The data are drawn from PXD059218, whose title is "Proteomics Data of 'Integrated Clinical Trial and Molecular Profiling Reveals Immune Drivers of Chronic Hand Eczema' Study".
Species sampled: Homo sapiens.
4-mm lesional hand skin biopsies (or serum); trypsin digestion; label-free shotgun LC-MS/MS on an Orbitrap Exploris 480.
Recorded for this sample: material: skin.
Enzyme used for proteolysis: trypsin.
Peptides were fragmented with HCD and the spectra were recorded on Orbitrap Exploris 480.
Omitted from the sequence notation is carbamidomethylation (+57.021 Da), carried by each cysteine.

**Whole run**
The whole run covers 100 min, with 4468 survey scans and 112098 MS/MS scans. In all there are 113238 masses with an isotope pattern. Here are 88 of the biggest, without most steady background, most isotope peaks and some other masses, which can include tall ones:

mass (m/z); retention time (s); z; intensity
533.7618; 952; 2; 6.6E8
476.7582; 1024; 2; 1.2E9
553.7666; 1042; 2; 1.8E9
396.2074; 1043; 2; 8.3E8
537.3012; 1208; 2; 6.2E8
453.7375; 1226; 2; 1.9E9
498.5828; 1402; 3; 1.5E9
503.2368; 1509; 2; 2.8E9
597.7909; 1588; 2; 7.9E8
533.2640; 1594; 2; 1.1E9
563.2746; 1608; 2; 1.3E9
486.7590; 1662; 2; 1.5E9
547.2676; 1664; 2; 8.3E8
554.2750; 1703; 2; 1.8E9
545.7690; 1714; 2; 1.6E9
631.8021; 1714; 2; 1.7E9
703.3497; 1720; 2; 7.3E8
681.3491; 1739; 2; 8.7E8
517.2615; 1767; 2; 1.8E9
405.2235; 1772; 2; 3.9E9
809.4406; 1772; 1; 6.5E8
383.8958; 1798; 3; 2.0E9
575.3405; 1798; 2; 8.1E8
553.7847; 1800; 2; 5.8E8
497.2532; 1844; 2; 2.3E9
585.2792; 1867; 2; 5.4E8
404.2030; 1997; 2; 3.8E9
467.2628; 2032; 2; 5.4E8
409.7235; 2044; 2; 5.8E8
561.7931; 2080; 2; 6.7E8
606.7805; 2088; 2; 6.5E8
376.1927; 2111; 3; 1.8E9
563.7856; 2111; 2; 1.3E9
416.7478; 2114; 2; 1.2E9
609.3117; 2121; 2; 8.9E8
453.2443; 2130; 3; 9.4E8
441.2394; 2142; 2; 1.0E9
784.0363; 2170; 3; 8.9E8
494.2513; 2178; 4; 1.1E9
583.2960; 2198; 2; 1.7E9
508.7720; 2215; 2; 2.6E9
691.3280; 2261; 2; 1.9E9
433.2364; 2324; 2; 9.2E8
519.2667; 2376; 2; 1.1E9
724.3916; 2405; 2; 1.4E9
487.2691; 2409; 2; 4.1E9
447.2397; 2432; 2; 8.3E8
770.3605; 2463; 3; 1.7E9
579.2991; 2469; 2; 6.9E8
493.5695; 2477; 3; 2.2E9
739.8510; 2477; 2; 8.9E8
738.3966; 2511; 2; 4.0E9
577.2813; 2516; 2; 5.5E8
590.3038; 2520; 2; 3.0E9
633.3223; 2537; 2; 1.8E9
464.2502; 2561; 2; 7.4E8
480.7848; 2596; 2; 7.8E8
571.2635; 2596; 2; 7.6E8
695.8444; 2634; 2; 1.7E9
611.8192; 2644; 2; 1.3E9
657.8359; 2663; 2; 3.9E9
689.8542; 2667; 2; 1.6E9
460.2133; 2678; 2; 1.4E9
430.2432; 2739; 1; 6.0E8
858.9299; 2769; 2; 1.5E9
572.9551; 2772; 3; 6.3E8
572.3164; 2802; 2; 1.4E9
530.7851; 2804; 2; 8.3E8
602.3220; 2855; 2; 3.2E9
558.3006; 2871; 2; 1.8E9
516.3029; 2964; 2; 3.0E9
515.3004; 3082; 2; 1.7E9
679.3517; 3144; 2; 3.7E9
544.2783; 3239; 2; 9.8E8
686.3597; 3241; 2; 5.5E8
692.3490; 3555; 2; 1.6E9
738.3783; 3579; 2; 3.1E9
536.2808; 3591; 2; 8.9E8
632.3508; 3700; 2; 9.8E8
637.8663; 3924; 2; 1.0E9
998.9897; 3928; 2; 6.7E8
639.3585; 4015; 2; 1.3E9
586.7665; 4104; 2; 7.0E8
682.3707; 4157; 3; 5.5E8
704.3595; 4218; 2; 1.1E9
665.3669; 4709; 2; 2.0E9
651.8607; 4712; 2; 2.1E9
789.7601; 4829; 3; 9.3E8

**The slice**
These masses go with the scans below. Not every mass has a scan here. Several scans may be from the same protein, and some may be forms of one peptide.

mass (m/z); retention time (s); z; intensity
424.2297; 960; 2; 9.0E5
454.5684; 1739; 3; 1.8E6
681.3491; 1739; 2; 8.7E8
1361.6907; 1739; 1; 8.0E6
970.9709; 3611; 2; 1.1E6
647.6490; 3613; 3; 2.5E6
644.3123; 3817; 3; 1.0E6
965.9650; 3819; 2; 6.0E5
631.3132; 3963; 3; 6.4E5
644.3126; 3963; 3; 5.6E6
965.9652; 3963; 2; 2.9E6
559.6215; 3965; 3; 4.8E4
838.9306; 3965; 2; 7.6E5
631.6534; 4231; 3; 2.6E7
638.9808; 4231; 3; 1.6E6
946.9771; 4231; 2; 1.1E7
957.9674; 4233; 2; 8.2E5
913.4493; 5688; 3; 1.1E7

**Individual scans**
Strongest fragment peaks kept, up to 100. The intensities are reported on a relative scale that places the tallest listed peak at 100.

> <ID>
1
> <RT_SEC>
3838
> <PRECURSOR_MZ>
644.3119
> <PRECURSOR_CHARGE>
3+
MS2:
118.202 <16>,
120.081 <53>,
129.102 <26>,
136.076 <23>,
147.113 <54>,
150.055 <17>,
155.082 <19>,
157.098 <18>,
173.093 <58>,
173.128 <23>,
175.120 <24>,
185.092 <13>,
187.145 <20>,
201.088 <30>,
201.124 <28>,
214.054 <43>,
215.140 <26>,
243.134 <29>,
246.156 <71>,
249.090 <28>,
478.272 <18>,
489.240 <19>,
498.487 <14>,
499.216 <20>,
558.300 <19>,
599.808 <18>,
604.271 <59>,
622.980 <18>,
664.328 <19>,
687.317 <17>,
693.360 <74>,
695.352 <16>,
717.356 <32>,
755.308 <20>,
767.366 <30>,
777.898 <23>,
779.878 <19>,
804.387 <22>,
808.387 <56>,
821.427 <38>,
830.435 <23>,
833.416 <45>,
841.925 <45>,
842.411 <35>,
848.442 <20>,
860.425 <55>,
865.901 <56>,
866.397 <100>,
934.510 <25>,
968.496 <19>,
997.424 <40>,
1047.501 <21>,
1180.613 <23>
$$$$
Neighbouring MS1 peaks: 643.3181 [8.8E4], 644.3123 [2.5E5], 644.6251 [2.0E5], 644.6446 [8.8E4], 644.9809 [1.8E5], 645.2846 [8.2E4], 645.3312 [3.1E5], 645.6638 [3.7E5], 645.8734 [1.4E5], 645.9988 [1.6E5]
Top hit: TM(ox)QNLEIELQSQLSMK and a sodium ion in place of a proton (+21.982 Da), position not fixed by the fragments (confidence 90%)
Protein: Keratin, type I cytoskeletal 14 (KRT14, P02533) (or a close relative)
Annotated peaks:
m/z 693.360: y6
m/z 604.271: b5
m/z 147.113: y1
m/z 833.416: y14-17^2+
m/z 841.925: y14^2+
m/z 997.424: b8
m/z 821.427: y7
m/z 249.090: b2
m/z 129.102: y1-18
m/z 934.510: y8
m/z 1180.613: y10-18
m/z 777.898: y13^2+
m/z 804.387: y7-17
m/z 664.328: y11^2+
m/z 599.808: y10^2+
m/z 622.980: parent-64^3+
m/z 478.272: y4
m/z 185.092: b2-64

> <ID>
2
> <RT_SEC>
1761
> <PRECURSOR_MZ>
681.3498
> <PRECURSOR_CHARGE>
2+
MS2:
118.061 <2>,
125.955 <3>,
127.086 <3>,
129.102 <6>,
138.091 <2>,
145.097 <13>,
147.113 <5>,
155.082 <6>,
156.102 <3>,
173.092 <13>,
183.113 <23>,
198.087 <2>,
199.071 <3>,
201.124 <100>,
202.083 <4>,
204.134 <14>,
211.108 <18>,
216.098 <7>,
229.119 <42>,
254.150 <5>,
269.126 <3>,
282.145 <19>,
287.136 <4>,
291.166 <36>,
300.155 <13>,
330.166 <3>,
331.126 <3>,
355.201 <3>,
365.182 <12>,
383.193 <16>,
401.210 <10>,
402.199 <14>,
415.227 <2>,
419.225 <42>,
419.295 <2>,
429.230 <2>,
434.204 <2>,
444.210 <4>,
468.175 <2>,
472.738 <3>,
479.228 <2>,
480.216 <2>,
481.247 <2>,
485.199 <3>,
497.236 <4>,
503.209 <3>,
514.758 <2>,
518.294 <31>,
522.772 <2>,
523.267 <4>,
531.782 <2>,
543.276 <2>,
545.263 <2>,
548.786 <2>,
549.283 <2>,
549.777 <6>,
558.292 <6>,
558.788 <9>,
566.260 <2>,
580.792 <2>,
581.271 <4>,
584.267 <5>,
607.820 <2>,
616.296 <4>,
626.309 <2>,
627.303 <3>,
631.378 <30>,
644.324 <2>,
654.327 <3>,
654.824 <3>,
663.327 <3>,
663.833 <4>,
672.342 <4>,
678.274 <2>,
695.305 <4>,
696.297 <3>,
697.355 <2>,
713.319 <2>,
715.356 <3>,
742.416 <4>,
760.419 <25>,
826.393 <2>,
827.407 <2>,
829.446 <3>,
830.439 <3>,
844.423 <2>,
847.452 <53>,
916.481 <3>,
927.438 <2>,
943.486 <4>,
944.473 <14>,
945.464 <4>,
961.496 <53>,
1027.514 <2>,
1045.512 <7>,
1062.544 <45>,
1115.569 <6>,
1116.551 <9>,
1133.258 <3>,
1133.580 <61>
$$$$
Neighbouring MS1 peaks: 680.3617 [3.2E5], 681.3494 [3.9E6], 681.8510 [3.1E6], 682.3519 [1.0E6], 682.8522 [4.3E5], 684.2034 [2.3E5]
Top hit: EVATNSELVQSGK (confidence 99%)
Protein: Keratin, type I cytoskeletal 14 (KRT14, P02533) (or a close relative)
Annotated peaks:
m/z 201.124: a2
m/z 1133.580: y11
m/z 847.452: y8
m/z 961.496: y9
m/z 1062.544: y10
m/z 419.225: y4
m/z 229.119: b2
m/z 291.166: y3
m/z 518.294: y5
m/z 631.378: y6
m/z 760.419: y7
m/z 282.145: b3-18
m/z 211.108: b2-18
m/z 383.193: b4-18
m/z 402.199: y4-17
m/z 944.473: y9-17
m/z 204.134: y2
m/z 145.097: int. AT-28
m/z 173.092: int. AT
m/z 300.155: b3
m/z 1116.551: y11-17
m/z 216.098: int. TN
m/z 1045.512: y10-17
m/z 129.102: y1-18
m/z 558.292: y11-18^2+
m/z 1115.569: y11-18
m/z 155.082: int. AT-18
m/z 584.267: b6-18
m/z 147.113: y1
m/z 202.083: int. NS
m/z 287.136: int. ATN
m/z 497.236: b5-18
m/z 523.267: y10-17^2+
m/z 444.210: int. NSEL
m/z 742.416: y7-18
m/z 672.342: parent-18^2+
m/z 269.126: int. ATN-18
m/z 472.738: y9-17^2+
m/z 330.166: int. SEL
m/z 331.126: int. NSE
m/z 829.446: y8-18
m/z 522.772: y10-18^2+
m/z 826.393: b8-18
m/z 415.227: y8-18^2+
m/z 607.820: y12-18^2+
m/z 481.247: y9^2+
m/z 198.087: int. TN-18

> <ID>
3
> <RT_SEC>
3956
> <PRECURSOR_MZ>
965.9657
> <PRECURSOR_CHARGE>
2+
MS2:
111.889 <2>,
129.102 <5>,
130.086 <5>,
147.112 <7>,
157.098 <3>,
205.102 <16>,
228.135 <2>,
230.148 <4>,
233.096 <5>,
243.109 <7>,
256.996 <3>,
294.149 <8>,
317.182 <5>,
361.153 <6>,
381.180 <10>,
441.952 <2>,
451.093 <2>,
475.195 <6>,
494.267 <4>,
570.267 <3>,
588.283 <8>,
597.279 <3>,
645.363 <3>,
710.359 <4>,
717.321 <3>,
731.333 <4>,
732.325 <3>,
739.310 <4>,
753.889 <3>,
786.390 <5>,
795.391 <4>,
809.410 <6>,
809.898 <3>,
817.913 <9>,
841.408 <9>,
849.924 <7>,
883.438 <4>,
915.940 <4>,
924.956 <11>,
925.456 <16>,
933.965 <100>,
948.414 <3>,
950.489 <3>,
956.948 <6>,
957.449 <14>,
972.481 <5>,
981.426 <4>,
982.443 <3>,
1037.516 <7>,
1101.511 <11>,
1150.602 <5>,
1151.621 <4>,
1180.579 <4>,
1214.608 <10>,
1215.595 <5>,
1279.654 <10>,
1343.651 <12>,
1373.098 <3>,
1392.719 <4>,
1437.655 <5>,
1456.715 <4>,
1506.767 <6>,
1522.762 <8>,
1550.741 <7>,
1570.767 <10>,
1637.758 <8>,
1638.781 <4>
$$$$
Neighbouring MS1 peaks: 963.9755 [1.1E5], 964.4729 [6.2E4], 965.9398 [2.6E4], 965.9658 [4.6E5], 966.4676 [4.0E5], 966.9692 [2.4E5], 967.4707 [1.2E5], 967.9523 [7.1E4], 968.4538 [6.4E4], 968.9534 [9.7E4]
Top hit: TMQNLEIELQSQLSM(ox)K and a sodium ion in place of a proton (+21.982 Da), position not fixed by the fragments (confidence 90%)
Protein: Keratin, type I cytoskeletal 14 (KRT14, P02533) (or a close relative)
Annotated peaks:
m/z 933.965: parent-64^2+
m/z 205.102: a2
m/z 957.449: parent-17^2+
m/z 1343.651: y11
m/z 1101.511: y9
m/z 1214.608: y10
m/z 1279.654: y11-64
m/z 1570.767: y13
m/z 381.180: y3
m/z 841.408: y14-17^2+
m/z 588.283: b5
m/z 294.149: y2
m/z 1637.758: b14
m/z 1550.741: b13
m/z 147.112: y1
m/z 1037.516: y9-64
m/z 849.924: y14^2+
m/z 1506.767: y13-64
m/z 475.195: b4
m/z 956.948: parent-18^2+
m/z 361.153: b3
m/z 1437.655: b12
m/z 233.096: b2
m/z 130.086: y1-17
m/z 129.102: y1-18
m/z 1150.602: y10-64
m/z 317.182: y3-64
m/z 230.148: y2-64
m/z 494.267: y4
m/z 981.426: b8
m/z 1456.715: y12
m/z 570.267: b5-18
m/z 950.489: y8
m/z 717.321: b6

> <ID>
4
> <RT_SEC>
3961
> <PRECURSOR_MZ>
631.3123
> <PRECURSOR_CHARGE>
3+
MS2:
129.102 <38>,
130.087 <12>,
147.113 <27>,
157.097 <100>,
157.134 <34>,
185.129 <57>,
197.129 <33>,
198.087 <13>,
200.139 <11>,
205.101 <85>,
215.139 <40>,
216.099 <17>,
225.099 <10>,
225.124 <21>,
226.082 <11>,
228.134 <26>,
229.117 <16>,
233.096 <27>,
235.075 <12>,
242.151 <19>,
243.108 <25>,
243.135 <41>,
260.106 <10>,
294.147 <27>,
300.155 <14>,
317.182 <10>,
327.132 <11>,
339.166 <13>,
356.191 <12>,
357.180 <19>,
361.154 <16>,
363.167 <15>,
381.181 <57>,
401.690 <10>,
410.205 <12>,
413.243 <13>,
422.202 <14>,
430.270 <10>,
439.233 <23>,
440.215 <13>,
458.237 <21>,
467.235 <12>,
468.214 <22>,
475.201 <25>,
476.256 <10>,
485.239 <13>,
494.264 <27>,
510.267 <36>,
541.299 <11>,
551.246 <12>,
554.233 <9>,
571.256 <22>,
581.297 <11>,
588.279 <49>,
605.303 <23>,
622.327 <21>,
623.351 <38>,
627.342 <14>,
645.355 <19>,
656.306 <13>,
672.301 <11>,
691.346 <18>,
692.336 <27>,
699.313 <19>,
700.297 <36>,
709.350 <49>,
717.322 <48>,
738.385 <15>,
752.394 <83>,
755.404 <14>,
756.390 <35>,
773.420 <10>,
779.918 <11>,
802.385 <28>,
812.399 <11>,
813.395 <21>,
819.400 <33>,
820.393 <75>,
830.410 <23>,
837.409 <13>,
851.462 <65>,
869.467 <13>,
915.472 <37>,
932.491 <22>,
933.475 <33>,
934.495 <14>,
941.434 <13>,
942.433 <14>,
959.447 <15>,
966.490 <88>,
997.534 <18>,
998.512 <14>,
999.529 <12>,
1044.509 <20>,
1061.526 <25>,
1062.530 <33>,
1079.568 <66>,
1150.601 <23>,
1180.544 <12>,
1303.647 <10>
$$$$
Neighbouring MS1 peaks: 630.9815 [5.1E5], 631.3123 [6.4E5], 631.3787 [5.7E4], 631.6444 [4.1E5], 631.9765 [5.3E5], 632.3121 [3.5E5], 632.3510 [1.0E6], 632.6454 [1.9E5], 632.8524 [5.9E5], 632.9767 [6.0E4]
Compared with scan 3, the neutral mass is about 39.00 Da lighter. The peaks in common include scan 3's b3, b4, b5, b6, y1, y2, y3 and y4. Moved by the same mass: scan 3's y9 to 1062.530.
Top hit: TMQNLEIELQ(-nh3)SQLSM(ox)K (confidence 65%)
Protein: Keratin, type I cytoskeletal 14 (KRT14, P02533) (or a close relative), if the peptide is right
Annotated peaks:
m/z 205.101: a2
m/z 820.393: y7
m/z 381.181: y3
m/z 709.350: y6
m/z 588.279: b5
m/z 717.322: b6
m/z 243.135: int. LE
m/z 215.139: int. LE-28
m/z 129.102: y1-18
m/z 915.472: y8-18
m/z 700.297: b6-17
m/z 756.390: y7-64
m/z 197.129: int. LQ(-nh3)-28
m/z 933.475: y8
m/z 1062.530: y9
m/z 802.385: y7-18
m/z 233.096: b2
m/z 494.264: y4
m/z 294.147: y2
m/z 692.336: y6-17
m/z 147.113: y1
m/z 228.134: int. NL
m/z 475.201: b4
m/z 243.108: int. QN
m/z 830.410: b7
m/z 605.303: y5-17
m/z 571.256: b5-17
m/z 813.395: b7-17
m/z 458.237: y8-18^2+
m/z 622.327: y5
m/z 225.124: int. LQ(-nh3)
m/z 1044.509: y9-18
m/z 645.355: y6-64
m/z 242.151: int. QL
m/z 357.180: int. NLE
m/z 699.313: b6-18
m/z 691.346: y6-18
m/z 216.099: int. SQ
m/z 361.154: b3
m/z 959.447: b8
m/z 363.167: y3-18
m/z 998.512: y9-64
m/z 942.433: b8-17
m/z 485.239: int. QNLE
m/z 339.166: int. NLE-18
m/z 198.087: int. SQ-18
m/z 440.215: int. LQ(-nh3)SQ
m/z 941.434: b8-18
m/z 235.075: int. SM(ox)
m/z 130.087: y1-17
m/z 356.191: int. QNL
m/z 467.235: y8^2+
m/z 327.132: int. Q(-nh3)SQ
m/z 200.139: int. NL-28
m/z 812.399: b7-18
m/z 317.182: y3-64
m/z 430.270: y4-64
m/z 260.106: int. MQ
m/z 476.256: y4-18
m/z 401.690: y7-18^2+

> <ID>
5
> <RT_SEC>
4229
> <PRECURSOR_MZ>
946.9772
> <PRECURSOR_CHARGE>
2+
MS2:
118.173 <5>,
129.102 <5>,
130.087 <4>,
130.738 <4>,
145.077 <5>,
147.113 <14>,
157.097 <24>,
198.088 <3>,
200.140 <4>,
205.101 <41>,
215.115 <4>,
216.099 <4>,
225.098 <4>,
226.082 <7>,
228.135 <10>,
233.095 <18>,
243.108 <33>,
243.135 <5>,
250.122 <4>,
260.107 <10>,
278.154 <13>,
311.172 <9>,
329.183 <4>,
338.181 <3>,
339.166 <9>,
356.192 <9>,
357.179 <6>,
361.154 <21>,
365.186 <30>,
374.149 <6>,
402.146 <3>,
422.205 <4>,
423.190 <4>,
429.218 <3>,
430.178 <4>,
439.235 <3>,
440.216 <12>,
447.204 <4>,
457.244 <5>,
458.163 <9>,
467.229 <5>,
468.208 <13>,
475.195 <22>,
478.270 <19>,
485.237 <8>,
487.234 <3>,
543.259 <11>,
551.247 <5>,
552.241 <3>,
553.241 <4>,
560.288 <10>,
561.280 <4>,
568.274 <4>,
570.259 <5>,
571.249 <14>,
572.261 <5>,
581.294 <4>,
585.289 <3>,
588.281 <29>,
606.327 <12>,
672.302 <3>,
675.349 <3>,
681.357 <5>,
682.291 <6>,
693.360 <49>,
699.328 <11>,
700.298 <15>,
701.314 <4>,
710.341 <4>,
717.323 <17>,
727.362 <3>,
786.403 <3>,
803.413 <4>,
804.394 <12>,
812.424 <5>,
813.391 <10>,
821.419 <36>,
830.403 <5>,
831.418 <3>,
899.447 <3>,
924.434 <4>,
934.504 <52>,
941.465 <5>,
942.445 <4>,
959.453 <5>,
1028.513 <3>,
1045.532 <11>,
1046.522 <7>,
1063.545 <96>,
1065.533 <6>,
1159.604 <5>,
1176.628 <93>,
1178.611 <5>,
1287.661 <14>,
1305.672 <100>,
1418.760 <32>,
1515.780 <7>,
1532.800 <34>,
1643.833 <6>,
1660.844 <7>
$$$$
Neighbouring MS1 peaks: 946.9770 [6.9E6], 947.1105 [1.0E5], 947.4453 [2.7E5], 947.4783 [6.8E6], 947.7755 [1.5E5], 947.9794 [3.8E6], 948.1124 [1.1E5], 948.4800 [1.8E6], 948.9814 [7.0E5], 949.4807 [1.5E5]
Against scan 1, the neutral mass is about 37.97 Da lighter. Shared peaks include that scan's y1, y4, y6, y7 and y8. Moved by the same mass: that scan's b8 to 959.453.
Top hit: TMQNLEIELQSQLSMK (confidence 99%)
Protein: Keratin, type I cytoskeletal 14 (KRT14, P02533) (or a close relative)
Annotated peaks:
m/z 1305.672: y11
m/z 1063.545: y9
m/z 1176.628: y10
m/z 934.504: y8
m/z 693.360: y6
m/z 205.101: a2
m/z 821.419: y7
m/z 1532.800: y13
m/z 243.108: int. QN
m/z 1418.760: y12
m/z 365.186: y3
m/z 588.281: b5
m/z 475.195: b4
m/z 361.154: b3
m/z 478.270: y4
m/z 233.095: b2
m/z 717.323: b6
m/z 700.298: b6-17
m/z 1287.661: y11-18
m/z 147.113: y1
m/z 571.249: b5-17
m/z 278.154: y2
m/z 804.394: y7-17
m/z 606.327: y5
m/z 1045.532: y9-18
m/z 228.135: int. NL
m/z 560.288: a5
m/z 260.107: int. MQ
m/z 339.166: int. NLE-18
m/z 356.192: int. QNL
m/z 311.172: int. LQS-18
m/z 485.237: int. QNLE
m/z 1046.522: y9-17
m/z 1515.780: y13-17
m/z 1660.844: y14
m/z 357.179: int. NLE
m/z 1643.833: y14-17
m/z 374.149: int. MQN
m/z 830.403: b7
m/z 243.135: int. LE
m/z 129.102: y1-18
m/z 457.244: int. LQSQ
m/z 1159.604: y10-17
m/z 959.453: b8
m/z 803.413: y7-18
m/z 215.115: int. QN-28
m/z 130.087: y1-17
m/z 447.204: a4
m/z 200.140: int. NL-28
m/z 329.183: int. LQS
m/z 216.099: int. QS
m/z 675.349: y6-18
m/z 198.088: int. QS-18
m/z 487.234: int. MQNL

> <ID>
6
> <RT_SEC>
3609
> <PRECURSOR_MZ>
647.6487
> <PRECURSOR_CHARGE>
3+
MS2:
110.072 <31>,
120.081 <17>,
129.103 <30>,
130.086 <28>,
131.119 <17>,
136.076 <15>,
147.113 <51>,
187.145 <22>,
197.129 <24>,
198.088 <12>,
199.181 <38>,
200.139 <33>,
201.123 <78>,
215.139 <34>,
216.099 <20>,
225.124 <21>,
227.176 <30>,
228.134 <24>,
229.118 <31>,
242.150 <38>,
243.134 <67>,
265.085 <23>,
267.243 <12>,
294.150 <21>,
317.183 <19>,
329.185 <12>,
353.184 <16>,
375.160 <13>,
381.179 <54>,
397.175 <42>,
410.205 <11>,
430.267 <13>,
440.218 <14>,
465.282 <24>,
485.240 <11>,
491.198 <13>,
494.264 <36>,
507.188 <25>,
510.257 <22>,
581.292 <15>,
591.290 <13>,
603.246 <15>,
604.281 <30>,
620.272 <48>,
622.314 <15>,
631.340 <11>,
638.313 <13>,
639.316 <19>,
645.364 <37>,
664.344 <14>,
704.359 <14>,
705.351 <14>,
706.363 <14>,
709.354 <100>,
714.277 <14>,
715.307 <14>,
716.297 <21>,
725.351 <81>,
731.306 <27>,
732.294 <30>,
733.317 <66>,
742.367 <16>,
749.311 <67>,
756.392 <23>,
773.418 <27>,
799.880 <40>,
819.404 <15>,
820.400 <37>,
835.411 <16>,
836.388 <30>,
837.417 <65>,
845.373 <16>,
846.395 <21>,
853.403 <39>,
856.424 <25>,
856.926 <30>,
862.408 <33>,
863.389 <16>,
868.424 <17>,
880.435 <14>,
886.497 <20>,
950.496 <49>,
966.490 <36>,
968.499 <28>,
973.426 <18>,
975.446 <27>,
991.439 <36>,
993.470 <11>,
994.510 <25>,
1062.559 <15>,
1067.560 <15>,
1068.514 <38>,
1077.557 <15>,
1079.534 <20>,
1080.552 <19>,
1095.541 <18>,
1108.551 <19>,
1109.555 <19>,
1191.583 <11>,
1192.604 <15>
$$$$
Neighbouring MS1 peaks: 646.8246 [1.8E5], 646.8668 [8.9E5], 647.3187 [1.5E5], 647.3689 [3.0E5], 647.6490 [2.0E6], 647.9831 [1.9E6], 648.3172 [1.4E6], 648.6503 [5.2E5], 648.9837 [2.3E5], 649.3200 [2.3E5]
Relative to scan 3, this peptide measures about 10.01 Da heavier. Shared peaks include scan 3's y1, y2, y3, y4 and y8. Shifted by that mass: that scan's b8 to 991.439.
Top hit: TM(diox)QNLEIELQSQLSM(ox)K (confidence 85%)
Protein: Keratin, type I cytoskeletal 14 (KRT14, P02533) (or a close relative)
Annotated peaks:
m/z 709.354: y6
m/z 749.311: b6
m/z 837.417: y7
m/z 381.179: y3
m/z 147.113: y1
m/z 950.496: y8
m/z 620.272: b5
m/z 820.400: y7-17
m/z 494.264: y4
m/z 991.439: b8
m/z 862.408: b7
m/z 732.294: b6-17
m/z 129.103: y1-18
m/z 130.086: y1-17
m/z 773.418: y7-64
m/z 731.306: b6-18
m/z 507.188: b4
m/z 265.085: b2
m/z 294.150: y2
m/z 886.497: y8-64
m/z 1079.534: y9
m/z 317.183: y3-64
m/z 973.426: b8-18
m/z 845.373: b7-17
m/z 622.314: y5
m/z 819.404: y7-18
m/z 603.246: b5-17
m/z 1192.604: y10
m/z 430.267: y4-64
m/z 410.205: y7-18^2+

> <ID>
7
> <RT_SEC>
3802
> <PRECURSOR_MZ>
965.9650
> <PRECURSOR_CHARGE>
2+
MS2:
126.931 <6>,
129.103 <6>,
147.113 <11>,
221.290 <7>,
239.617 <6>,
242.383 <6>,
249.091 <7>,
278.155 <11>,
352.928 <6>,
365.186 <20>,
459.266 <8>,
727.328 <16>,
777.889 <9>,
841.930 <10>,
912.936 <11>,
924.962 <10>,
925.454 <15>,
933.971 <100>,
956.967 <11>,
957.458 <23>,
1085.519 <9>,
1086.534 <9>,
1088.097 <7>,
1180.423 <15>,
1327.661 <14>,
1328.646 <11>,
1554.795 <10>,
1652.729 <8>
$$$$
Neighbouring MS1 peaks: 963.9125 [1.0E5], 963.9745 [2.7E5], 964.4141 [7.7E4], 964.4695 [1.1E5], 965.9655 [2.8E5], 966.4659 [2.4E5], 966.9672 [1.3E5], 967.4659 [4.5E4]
Top hit: TM(ox)QNLEIELQSQLSMK with a sodium ion in place of a proton (+21.982 Da) (unlocalised) (confidence 40%)
Protein: Keratin, type I cytoskeletal 14 (KRT14, P02533) (or a close relative), if the peptide is right
Annotated peaks:
m/z 933.971: parent-64^2+
m/z 957.458: parent-17^2+
m/z 365.186: y3
m/z 1327.661: y11
m/z 278.155: y2
m/z 956.967: parent-18^2+
m/z 147.113: y1
m/z 1554.795: y13
m/z 841.930: y14^2+
m/z 1085.519: y9
m/z 777.889: y13^2+
m/z 249.091: b2
m/z 129.103: y1-18

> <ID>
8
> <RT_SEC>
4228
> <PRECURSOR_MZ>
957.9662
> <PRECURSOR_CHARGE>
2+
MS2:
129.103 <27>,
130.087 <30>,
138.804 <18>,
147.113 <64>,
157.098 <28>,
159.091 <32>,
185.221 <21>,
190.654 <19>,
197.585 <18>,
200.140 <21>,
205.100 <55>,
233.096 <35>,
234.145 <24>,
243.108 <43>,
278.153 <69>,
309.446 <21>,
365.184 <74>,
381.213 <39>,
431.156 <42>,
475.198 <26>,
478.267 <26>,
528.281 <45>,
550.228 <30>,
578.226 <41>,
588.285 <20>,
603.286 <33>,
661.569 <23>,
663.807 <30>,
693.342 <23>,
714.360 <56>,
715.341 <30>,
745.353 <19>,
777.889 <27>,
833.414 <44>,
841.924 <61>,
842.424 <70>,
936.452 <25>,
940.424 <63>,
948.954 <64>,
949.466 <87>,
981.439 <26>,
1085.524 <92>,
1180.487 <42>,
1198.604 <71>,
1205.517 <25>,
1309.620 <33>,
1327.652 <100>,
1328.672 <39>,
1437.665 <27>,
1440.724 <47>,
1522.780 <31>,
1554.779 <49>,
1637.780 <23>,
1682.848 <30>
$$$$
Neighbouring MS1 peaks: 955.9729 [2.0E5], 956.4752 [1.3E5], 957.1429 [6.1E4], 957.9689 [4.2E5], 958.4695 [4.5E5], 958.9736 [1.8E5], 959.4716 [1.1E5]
Compared with scan 1, the neutral mass is about 16.00 Da lighter. The peaks in common include scan 1's y1, y4, y13^2+ and y14^2+. Shifted by that mass: that scan's b2 to 233.096, b5 to 588.285, b8 to 981.439.
Top hit: TMQNLEIELQSQLSMK and a sodium ion in place of a proton (+21.982 Da), position not fixed by the fragments (confidence 90%)
Protein: Keratin, type I cytoskeletal 14 (KRT14, P02533) (or a close relative)
Annotated peaks:
m/z 1327.652: y11
m/z 1085.524: y9
m/z 949.466: parent-17^2+
m/z 365.184: y3
m/z 1198.604: y10
m/z 842.424: y14^2+ iso1
m/z 278.153: y2
m/z 948.954: parent-18^2+
m/z 147.113: y1
m/z 841.924: y14^2+
m/z 205.100: a2
m/z 1554.779: y13
m/z 1440.724: y12
m/z 833.414: y14-17^2+
m/z 243.108: int. QN
m/z 233.096: b2
m/z 1309.620: b11
m/z 1682.848: y14
m/z 130.087: y1-17
m/z 129.103: y1-18
m/z 777.889: y13^2+
m/z 1437.665: b12
m/z 478.267: y4
m/z 981.439: b8
m/z 475.198: b4
m/z 1637.780: b14
m/z 588.285: b5

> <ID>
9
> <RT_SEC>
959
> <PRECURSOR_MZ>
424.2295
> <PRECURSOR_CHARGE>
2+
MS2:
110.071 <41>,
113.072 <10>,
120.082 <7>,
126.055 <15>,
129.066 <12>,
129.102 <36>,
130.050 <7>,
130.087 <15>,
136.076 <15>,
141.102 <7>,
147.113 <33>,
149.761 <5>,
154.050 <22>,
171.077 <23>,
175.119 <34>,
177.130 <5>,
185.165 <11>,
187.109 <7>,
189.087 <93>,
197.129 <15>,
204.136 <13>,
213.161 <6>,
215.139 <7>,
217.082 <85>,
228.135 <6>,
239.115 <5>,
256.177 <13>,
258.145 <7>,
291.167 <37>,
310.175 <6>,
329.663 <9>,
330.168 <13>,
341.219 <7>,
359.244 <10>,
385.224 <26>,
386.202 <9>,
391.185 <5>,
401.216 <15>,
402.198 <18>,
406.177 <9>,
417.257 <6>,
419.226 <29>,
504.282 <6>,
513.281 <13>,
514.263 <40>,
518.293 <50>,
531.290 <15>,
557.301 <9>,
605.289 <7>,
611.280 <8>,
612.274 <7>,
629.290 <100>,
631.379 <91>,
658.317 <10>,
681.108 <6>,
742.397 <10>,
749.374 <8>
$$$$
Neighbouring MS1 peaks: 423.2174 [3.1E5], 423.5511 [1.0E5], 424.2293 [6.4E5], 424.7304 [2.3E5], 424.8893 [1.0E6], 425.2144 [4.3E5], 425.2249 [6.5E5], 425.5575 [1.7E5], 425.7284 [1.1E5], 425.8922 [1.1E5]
Relative to scan 2, this peptide measures about 514.24 Da lighter. Recurring here: that scan's y1, y2, y3, y4, y5 and y6.
Top hit: SELVQSGK (confidence 99%)
Protein: Keratin, type I cytoskeletal 14 (KRT14, P02533) (or a close relative)
Annotated peaks:
m/z 189.087: a2
m/z 631.379: y6
m/z 217.082: b2
m/z 518.293: y5
m/z 291.167: y3
m/z 129.102: y1-18
m/z 147.113: y1
m/z 419.226: y4
m/z 402.198: y4-17
m/z 401.216: y4-18
m/z 130.087: y1-17
m/z 204.136: y2
m/z 330.168: b3
m/z 185.165: int. LV-28
m/z 341.219: int. LVQ
m/z 187.109: y2-17
m/z 228.135: int. VQ
m/z 213.161: int. LV

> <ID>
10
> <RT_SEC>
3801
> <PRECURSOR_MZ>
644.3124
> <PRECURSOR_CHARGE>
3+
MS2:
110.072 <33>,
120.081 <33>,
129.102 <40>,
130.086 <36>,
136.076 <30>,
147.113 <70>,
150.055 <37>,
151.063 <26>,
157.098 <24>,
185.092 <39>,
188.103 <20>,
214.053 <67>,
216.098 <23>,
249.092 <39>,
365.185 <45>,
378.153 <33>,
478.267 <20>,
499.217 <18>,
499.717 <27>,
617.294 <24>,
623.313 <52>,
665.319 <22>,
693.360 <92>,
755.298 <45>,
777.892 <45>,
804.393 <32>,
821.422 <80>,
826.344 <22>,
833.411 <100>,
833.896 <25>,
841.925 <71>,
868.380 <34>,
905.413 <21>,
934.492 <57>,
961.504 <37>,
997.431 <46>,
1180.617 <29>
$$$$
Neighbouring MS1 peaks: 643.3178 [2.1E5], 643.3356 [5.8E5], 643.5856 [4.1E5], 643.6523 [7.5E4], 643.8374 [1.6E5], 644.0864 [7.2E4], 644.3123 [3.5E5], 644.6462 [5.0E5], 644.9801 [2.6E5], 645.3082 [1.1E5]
Same precursor as scan 1. A modification may sit on another residue here, which would move the fragments between the two sites. Recurring here: that scan's b8, y1, y4, y6, y7, y8, y13^2+ and y14^2+.
Top hit: TM(ox)QNLEIELQSQLSMK plus a sodium ion in place of a proton (+21.982 Da), site not determined (confidence 90%)
Protein: Keratin, type I cytoskeletal 14 (KRT14, P02533) (or a close relative)
Annotated peaks:
m/z 833.411: y14-17^2+
m/z 693.360: y6
m/z 821.422: y7
m/z 841.925: y14^2+
m/z 147.113: y1
m/z 934.492: y8
m/z 997.431: b8
m/z 365.185: y3
m/z 755.298: b6
m/z 777.892: y13^2+
m/z 129.102: y1-18
m/z 249.092: b2
m/z 185.092: b2-64
m/z 130.086: y1-17
m/z 868.380: b7
m/z 804.393: y7-17
m/z 216.098: int. QS
m/z 188.103: int. QS-28
m/z 478.267: y4

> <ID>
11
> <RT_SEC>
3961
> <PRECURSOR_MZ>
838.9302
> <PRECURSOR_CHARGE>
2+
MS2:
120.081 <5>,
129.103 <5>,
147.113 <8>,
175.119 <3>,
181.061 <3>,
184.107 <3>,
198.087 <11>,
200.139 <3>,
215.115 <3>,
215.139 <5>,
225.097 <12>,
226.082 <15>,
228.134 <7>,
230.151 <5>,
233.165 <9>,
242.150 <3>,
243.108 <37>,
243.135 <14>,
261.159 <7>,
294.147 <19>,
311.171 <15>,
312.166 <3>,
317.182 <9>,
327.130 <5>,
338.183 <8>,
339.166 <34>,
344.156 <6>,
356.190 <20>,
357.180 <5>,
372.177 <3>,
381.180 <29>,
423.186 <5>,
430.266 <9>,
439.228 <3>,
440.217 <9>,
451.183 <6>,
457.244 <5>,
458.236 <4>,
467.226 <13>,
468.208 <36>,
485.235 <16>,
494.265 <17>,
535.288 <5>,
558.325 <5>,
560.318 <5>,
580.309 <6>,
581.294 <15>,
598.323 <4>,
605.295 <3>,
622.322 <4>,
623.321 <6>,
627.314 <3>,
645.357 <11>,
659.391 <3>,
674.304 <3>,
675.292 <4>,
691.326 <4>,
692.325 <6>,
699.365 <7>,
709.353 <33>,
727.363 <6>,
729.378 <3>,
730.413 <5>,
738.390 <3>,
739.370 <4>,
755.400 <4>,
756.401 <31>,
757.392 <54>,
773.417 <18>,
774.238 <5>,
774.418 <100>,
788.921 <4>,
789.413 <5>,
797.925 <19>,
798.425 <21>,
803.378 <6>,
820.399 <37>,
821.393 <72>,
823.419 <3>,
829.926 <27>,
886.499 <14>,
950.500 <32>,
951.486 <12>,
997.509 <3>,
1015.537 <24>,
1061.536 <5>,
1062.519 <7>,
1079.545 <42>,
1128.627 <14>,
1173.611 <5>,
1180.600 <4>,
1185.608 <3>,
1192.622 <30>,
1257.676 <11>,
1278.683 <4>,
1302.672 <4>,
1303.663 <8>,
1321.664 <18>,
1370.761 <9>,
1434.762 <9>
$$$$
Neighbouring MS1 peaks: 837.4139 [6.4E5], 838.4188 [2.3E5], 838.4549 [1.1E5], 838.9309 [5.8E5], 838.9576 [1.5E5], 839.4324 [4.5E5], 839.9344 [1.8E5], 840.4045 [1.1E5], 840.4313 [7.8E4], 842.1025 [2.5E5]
Against scan 3, the neutral mass is about 254.07 Da lighter. The peaks in common include scan 3's y1, y2, y3, y4 and y8. Shifted by that mass: that scan's b8 to 727.363 (b6 here).
Top hit: QNLEIELQSQLSM(ox)K (confidence 99%)
Protein: Keratin, type I cytoskeletal 14 (KRT14, P02533) (or a close relative)
Annotated peaks:
m/z 1079.545: y9
m/z 820.399: y7-17
m/z 243.108: b2
m/z 468.208: b4-17
m/z 339.166: b3-17
m/z 709.353: y6
m/z 950.500: y8
m/z 1192.622: y10
m/z 381.180: y3
m/z 829.926: parent-18^2+
m/z 1015.537: y9-64
m/z 356.190: b3
m/z 294.147: y2
m/z 773.417: y7-64
m/z 1321.664: y11
m/z 494.265: y4
m/z 485.235: b4
m/z 226.082: b2-17
m/z 581.294: b5-17
m/z 886.499: y8-64
m/z 1128.627: y10-64
m/z 243.135: int. LE
m/z 467.226: b4-18
m/z 225.097: b2-18
m/z 951.486: b8-17
m/z 1257.676: y11-64
m/z 645.357: y6-64
m/z 317.182: y3-64
m/z 1434.762: y12
m/z 430.266: y4-64
m/z 1370.761: y12-64
m/z 147.113: y1
m/z 1303.663: y11-18
m/z 338.183: b3-18
m/z 228.134: int. NL
m/z 699.365: a6
m/z 1062.519: y9-17
m/z 580.309: b5-18
m/z 727.363: b6
m/z 344.156: int. QSQ
m/z 692.325: y6-17
m/z 129.103: y1-18
m/z 457.244: a4
m/z 215.139: int. LE-28
m/z 357.180: int. NLE
m/z 1061.536: y9-18
m/z 558.325: y5-64
m/z 230.151: y2-64
m/z 622.322: y5
m/z 1278.683: b11-18
m/z 598.323: b5
m/z 823.419: b7-17
m/z 200.139: int. NL-28
m/z 215.115: a2
m/z 242.150: int. LQ
m/z 372.177: int. EIE
m/z 605.295: y5-17

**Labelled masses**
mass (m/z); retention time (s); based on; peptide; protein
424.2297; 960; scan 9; SELVQSGK; KRT14 (or a close relative)
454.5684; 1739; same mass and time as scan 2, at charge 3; EVATNSELVQSGK; KRT14 (or a close relative)
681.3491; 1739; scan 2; EVATNSELVQSGK; KRT14 (or a close relative)
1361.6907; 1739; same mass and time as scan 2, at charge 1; EVATNSELVQSGK; KRT14 (or a close relative)
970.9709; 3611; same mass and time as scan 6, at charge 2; TM(diox)QNLEIELQSQLSM(ox)K; KRT14 (or a close relative)
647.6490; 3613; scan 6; TM(diox)QNLEIELQSQLSM(ox)K; KRT14 (or a close relative)
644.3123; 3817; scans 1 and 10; TM(ox)QNLEIELQSQLSMK plus a sodium ion in place of a proton (+21.982 Da), site not determined; KRT14 (or a close relative)
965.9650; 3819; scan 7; TM(ox)QNLEIELQSQLSMK and a sodium ion in place of a proton (+21.982 Da), position not fixed by the fragments (only a guess); KRT14 (or a close relative), if the peptide is right
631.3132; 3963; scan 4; TMQNLEIELQ(-nh3)SQLSM(ox)K (uncertain); KRT14 (or a close relative), if the peptide is right
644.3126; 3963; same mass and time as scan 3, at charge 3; TMQNLEIELQSQLSM(ox)K plus a sodium ion in place of a proton (+21.982 Da), site not determined; KRT14 (or a close relative)
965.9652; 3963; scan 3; TMQNLEIELQSQLSM(ox)K plus a sodium ion in place of a proton (+21.982 Da), site not determined; KRT14 (or a close relative)
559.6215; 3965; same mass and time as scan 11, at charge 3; QNLEIELQSQLSM(ox)K; KRT14 (or a close relative)
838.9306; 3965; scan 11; QNLEIELQSQLSM(ox)K; KRT14 (or a close relative)
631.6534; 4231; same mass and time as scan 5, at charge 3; TMQNLEIELQSQLSMK; KRT14 (or a close relative)
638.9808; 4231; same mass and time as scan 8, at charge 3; TMQNLEIELQSQLSMK + a sodium ion in place of a proton (+21.982 Da) (site open); KRT14 (or a close relative)
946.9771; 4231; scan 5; TMQNLEIELQSQLSMK; KRT14 (or a close relative)
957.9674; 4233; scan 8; TMQNLEIELQSQLSMK + a sodium ion in place of a proton (+21.982 Da) (site open); KRT14 (or a close relative)
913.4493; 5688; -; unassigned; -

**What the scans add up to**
- Scans 1, 2, 3, 5, 6, 8, 9, 10 and 11: 4 peptides of Keratin, type I cytoskeletal 14 (KRT14, P02533). These scans cover residues 316-328 and 337-352 of its 472 residues. 2 of the peptides could also come from a close relative. Scans 4 and 7 may belong here too.